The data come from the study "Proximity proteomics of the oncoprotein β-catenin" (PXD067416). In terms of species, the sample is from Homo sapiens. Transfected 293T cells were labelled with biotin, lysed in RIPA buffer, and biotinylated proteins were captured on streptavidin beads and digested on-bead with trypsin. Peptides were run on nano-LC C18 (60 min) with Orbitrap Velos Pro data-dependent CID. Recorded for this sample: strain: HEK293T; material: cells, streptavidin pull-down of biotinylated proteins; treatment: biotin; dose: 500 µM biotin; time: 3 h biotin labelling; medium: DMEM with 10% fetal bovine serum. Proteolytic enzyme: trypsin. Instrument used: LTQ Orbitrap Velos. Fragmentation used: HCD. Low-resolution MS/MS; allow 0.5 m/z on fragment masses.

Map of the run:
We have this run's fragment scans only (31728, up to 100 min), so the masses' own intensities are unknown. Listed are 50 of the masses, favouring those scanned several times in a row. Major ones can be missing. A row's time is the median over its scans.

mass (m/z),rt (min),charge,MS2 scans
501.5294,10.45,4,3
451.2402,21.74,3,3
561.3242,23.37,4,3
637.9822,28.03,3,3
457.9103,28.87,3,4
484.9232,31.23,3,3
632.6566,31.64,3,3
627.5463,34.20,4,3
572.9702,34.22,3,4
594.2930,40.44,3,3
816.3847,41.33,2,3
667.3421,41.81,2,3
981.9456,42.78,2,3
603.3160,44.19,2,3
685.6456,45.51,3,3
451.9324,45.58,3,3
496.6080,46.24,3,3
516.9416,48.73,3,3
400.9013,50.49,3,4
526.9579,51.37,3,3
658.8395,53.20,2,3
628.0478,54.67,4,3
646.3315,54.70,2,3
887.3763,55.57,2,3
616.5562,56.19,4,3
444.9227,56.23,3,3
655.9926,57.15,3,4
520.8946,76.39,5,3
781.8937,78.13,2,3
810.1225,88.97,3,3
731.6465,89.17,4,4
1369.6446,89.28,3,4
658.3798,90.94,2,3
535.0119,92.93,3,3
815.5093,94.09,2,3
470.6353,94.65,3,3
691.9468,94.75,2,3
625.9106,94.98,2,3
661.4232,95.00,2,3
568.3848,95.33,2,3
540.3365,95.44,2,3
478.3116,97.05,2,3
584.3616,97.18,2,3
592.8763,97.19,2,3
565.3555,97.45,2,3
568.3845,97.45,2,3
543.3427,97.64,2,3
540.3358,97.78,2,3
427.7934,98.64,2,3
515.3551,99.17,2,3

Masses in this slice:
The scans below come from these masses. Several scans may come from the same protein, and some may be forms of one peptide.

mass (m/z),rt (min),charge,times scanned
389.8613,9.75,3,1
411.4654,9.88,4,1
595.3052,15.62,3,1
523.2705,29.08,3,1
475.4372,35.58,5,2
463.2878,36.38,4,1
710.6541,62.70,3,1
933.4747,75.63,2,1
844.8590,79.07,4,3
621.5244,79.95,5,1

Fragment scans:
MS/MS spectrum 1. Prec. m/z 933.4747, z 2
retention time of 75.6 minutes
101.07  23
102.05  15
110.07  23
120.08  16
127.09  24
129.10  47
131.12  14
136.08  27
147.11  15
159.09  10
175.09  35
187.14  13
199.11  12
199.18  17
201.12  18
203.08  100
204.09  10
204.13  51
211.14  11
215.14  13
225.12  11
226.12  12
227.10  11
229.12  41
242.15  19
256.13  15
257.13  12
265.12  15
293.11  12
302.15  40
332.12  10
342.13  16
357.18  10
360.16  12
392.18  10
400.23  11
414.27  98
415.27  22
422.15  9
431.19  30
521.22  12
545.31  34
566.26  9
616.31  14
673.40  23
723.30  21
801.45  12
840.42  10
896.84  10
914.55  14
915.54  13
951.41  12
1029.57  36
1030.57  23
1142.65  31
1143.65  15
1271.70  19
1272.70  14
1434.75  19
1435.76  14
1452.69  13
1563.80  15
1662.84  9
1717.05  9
Proposed peptide: AMVEYEIDLQKMPLGK isolated at M+1 - probable
Protein: Poly [ADP-ribose] polymerase 1 (PARP1, P09874)
Interpreted peaks: 147.11 [y1], 204.13 [y2], 414.27 [y4], 545.31 [y5], 673.40 [y6], 801.45 [y7], 914.55 [y8], 1029.57 [y9], 1142.65 [y10], 1271.70 [y11], 1434.75 [y12], 1563.80 [y13], 1662.84 [y14], 203.08 [b2], 302.15 [b3], 431.19 [b4], 723.30 [b6], 951.41 [b8], 129.10 [y1-18], 187.14 [y2-17], 175.09 [a2], 566.26 [a5], 136.08 [imm Y], 415.27 [y4 13C], 1030.57 [y9 13C], 1143.65 [y10 13C], 1272.70 [y11 13C], 1435.76 [y12 13C]

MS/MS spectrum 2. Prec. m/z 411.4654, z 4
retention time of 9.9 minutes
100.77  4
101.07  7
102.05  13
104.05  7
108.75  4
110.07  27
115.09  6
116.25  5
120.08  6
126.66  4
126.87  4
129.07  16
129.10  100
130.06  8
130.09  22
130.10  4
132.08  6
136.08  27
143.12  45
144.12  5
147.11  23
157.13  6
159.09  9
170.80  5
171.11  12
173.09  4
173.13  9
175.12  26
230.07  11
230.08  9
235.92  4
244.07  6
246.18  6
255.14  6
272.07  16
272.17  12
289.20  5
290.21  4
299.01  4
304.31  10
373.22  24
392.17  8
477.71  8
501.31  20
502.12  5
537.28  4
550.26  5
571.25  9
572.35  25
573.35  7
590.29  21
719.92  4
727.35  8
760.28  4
Proposed peptide: KQNEAAKEAETPQAK - confident
Protein: Nucleolar and coiled-body phosphoprotein 1 (NOLC1, Q14978)
Interpreted peaks: 147.11 [y1], 501.31 [y9^2+], 572.35 [y11^2+], 571.25 [b5], 550.26 [b10^2+], 727.35 [y7-17], 101.07 [a1], 129.07 [y1-18 or b2^2+]

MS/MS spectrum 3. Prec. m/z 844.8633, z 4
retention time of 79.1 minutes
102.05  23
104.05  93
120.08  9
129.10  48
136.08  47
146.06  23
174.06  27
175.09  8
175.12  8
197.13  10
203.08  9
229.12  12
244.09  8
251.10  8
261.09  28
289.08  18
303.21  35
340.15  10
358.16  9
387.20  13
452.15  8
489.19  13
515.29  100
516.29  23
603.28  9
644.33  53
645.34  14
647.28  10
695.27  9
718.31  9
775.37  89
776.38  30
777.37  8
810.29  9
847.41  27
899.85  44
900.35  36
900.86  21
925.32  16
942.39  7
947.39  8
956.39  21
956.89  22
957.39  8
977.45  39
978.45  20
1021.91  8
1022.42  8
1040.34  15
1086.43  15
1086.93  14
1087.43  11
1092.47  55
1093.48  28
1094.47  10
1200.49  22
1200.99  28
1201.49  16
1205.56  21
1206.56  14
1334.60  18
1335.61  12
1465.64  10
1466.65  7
Proposed peptide: KEGSNDELSENEEDLEEKSESEGSDYSPNK isolated at M+2 - likely or KEGSNDELSEN[Deamidated]EEDLEEKSESEGSDYSPNK isolated at M+1 - unlikely
The extra dalton could be deamidation or an isotope peak.
Protein: Chromodomain-helicase-DNA-binding protein 5 (CHD5, Q8TDI0)
Interpreted peaks, assuming the first: 261.09 [y2], 358.16 [y3], 810.29 [y7], 899.85 [y16^2+], 1021.91 [y18^2+], 1086.43 [y19^2+], 1465.64 [b26^2+], 977.45 [b26^3+], 129.10 [y1-18], 244.09 [y2-17], 340.15 [y3-18], 942.39 [b9-18], 603.28 [a6], 136.08 [imm Y]

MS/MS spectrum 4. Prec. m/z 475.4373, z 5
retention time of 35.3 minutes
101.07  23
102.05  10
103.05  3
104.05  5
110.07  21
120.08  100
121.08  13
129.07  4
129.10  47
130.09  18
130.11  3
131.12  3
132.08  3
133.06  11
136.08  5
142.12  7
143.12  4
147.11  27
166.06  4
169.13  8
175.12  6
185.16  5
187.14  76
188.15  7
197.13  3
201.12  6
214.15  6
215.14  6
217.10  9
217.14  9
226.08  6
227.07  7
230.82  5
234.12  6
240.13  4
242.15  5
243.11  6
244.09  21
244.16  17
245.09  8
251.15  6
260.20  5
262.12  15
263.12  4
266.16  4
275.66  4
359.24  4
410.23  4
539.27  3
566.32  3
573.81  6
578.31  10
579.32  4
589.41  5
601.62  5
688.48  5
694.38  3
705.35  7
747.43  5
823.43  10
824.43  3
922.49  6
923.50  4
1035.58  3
Proposed peptide: EGATGADPLPLETSAESLALSESK - probable
Protein: Ankyrin-2 (ANK2, Q01484)
Interpreted peaks: 147.11 [y1], 234.12 [y2], 747.43 [y7], 187.14 [b2], 359.24 [b4], 244.16 [b6^2+], 129.10 [y1-18], 217.10 [y2-17], 169.13 [b2-18], 240.13 [b3-18]

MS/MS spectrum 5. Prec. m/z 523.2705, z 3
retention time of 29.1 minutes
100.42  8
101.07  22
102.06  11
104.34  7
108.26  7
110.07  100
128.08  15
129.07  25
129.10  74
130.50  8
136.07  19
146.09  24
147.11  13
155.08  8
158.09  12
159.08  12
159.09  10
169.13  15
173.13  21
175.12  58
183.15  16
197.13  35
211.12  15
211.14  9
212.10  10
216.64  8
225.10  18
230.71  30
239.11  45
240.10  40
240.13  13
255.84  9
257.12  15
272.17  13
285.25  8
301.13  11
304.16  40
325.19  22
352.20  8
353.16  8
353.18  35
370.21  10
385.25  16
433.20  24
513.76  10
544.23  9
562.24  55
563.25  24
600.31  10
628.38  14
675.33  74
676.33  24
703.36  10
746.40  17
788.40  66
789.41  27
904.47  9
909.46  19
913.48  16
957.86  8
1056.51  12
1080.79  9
Proposed peptide: QQQEQQQKPVQAK - probable
Protein: Zinc finger homeobox protein 4 (ZFHX4, Q86UP3)
Interpreted peaks: 257.12 [b2], 385.25 [b3], 513.76 [b8^2+], 562.24 [b9^2+], 239.11 [b2-18], 101.07 [a1], 129.07 [y1-18 or b2^2+]

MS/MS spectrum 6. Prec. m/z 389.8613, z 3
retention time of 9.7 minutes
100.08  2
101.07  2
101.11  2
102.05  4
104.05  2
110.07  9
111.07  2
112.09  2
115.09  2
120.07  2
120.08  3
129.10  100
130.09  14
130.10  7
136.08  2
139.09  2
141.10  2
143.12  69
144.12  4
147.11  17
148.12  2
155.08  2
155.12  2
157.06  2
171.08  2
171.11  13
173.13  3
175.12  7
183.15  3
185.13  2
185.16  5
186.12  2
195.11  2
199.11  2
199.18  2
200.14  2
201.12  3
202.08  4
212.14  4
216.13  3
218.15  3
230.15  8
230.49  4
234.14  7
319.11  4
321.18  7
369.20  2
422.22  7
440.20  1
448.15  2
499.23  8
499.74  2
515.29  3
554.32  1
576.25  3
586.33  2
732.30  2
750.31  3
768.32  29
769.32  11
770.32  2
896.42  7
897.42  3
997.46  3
Proposed peptide: AAGAEGAEPAAPR - possible
Protein: Isoform 2 of NHS-like protein 3 (NHSL3, Q9P206-2), if the peptide is right
Interpreted peaks: 175.12 [y1], 768.32 [y8], 143.12 [b2], 200.14 [b3], 896.42 [b11], 157.06 [y1-18], 769.32 [y8 13C]

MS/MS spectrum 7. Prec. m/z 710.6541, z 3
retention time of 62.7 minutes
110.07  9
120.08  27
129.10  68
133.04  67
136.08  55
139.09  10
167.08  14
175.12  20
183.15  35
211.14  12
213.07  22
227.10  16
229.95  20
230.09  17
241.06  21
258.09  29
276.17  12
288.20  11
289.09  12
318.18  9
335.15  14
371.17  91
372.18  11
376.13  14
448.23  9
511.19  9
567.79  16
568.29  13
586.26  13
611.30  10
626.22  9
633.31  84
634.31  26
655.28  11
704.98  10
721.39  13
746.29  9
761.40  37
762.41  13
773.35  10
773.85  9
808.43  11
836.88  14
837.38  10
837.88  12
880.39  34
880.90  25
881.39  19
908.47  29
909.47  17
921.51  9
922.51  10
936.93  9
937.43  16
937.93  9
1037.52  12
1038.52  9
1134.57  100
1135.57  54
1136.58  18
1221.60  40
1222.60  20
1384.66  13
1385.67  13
Proposed peptide: SSQSEGIFLGSESDEDSVRT - likely
Protein: Histone-lysine N-methyltransferase SETD2 (SETD2, Q9BYW2), if the peptide is right
Interpreted peaks: 276.17 [y2], 908.47 [y8], 1037.52 [y9], 721.39 [y13^2+], 175.12 [b2], 655.28 [b13^2+], 808.43 [a8], 921.51 [a9], 704.98 [prec-18^3+], 909.47 [y8 13C], 1038.52 [y9 13C]

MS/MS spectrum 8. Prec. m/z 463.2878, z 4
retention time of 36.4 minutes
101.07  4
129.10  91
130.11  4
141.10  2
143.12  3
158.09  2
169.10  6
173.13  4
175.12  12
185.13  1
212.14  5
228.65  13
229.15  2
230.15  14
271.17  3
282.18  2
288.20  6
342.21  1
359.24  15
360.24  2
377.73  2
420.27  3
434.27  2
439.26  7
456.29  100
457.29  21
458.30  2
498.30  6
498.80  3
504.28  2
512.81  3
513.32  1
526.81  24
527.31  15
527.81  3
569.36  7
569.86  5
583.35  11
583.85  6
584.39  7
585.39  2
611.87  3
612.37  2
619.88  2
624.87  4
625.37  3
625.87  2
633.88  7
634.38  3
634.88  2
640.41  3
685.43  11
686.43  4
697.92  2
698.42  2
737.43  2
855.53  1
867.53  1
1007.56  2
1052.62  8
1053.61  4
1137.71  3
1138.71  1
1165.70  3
Proposed peptide: MAAALARLGLRPVKQVR - probable
Protein: Large ribosomal subunit protein mL53 (MRPL53, Q96EL3)
Interpreted peaks: 175.12 [y1], 498.30 [y8^2+], 1052.62 [y9], 526.81 [y9^2+], 1165.70 [y10], 583.35 [y10^2+], 685.43 [b7], 855.53 [b9], 612.37 [y5-17], 686.43 [b7 13C], 1053.61 [y9 13C]

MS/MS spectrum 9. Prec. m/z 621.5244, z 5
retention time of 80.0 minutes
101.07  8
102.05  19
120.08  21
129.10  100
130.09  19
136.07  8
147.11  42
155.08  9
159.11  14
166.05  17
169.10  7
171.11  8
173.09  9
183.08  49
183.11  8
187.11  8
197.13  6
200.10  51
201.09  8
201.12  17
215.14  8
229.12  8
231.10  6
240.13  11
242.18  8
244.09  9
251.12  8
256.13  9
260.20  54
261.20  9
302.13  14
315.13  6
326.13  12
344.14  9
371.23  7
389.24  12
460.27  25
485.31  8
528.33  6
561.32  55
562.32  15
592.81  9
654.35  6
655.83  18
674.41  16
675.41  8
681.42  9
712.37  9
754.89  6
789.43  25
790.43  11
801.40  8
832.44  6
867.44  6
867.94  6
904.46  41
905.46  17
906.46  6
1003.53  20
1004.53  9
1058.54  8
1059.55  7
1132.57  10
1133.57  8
Proposed peptide: unassigned

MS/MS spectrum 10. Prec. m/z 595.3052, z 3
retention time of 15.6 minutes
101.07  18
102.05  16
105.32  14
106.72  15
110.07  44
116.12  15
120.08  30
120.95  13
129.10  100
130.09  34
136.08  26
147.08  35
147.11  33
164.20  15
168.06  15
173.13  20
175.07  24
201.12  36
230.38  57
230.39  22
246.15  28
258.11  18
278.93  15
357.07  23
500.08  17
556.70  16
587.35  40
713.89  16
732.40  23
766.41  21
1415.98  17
Proposed peptide: EAGAWNHGTFRLSPLK - likely
Protein: Protein hinderin (KIAA1328, Q86T90), if the peptide is right
Interpreted peaks: 147.08 [y1], 201.12 [b2], 101.07 [b2^2+], 258.11 [b3], 766.41 [b7], 129.10 [y1-18], 173.13 [a2], 357.07 [y3 or y6^2+], 110.07 [imm H], 120.08 [imm F]

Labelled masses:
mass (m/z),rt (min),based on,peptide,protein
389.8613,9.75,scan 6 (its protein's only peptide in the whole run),AAGAEGAEPAAPR (uncertain),"NHSL3, if the peptide is right (rests on one peptide)"
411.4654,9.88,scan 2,KQNEAAKEAETPQAK,NOLC1
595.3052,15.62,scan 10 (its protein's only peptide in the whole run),EAGAWNHGTFRLSPLK (uncertain),"KIAA1328, if the peptide is right (rests on one peptide)"
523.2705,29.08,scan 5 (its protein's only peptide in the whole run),QQQEQQQKPVQAK,ZFHX4 (rests on one peptide)
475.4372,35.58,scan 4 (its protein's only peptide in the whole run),EGATGADPLPLETSAESLALSESK,ANK2 (rests on one peptide)
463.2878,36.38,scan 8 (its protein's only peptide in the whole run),MAAALARLGLRPVKQVR,MRPL53 (rests on one peptide)
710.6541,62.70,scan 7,SSQSEGIFLGSESDEDSVRT (uncertain),"SETD2, if the peptide is right"
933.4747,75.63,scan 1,AMVEYEIDLQKMPLGK isolated at M+1,PARP1
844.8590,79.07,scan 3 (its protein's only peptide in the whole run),KEGSNDELSENEEDLEEKSESEGSDYSPNK isolated at M+2 (uncertain),CHD5 (rests on one peptide)
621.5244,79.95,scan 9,unknown,-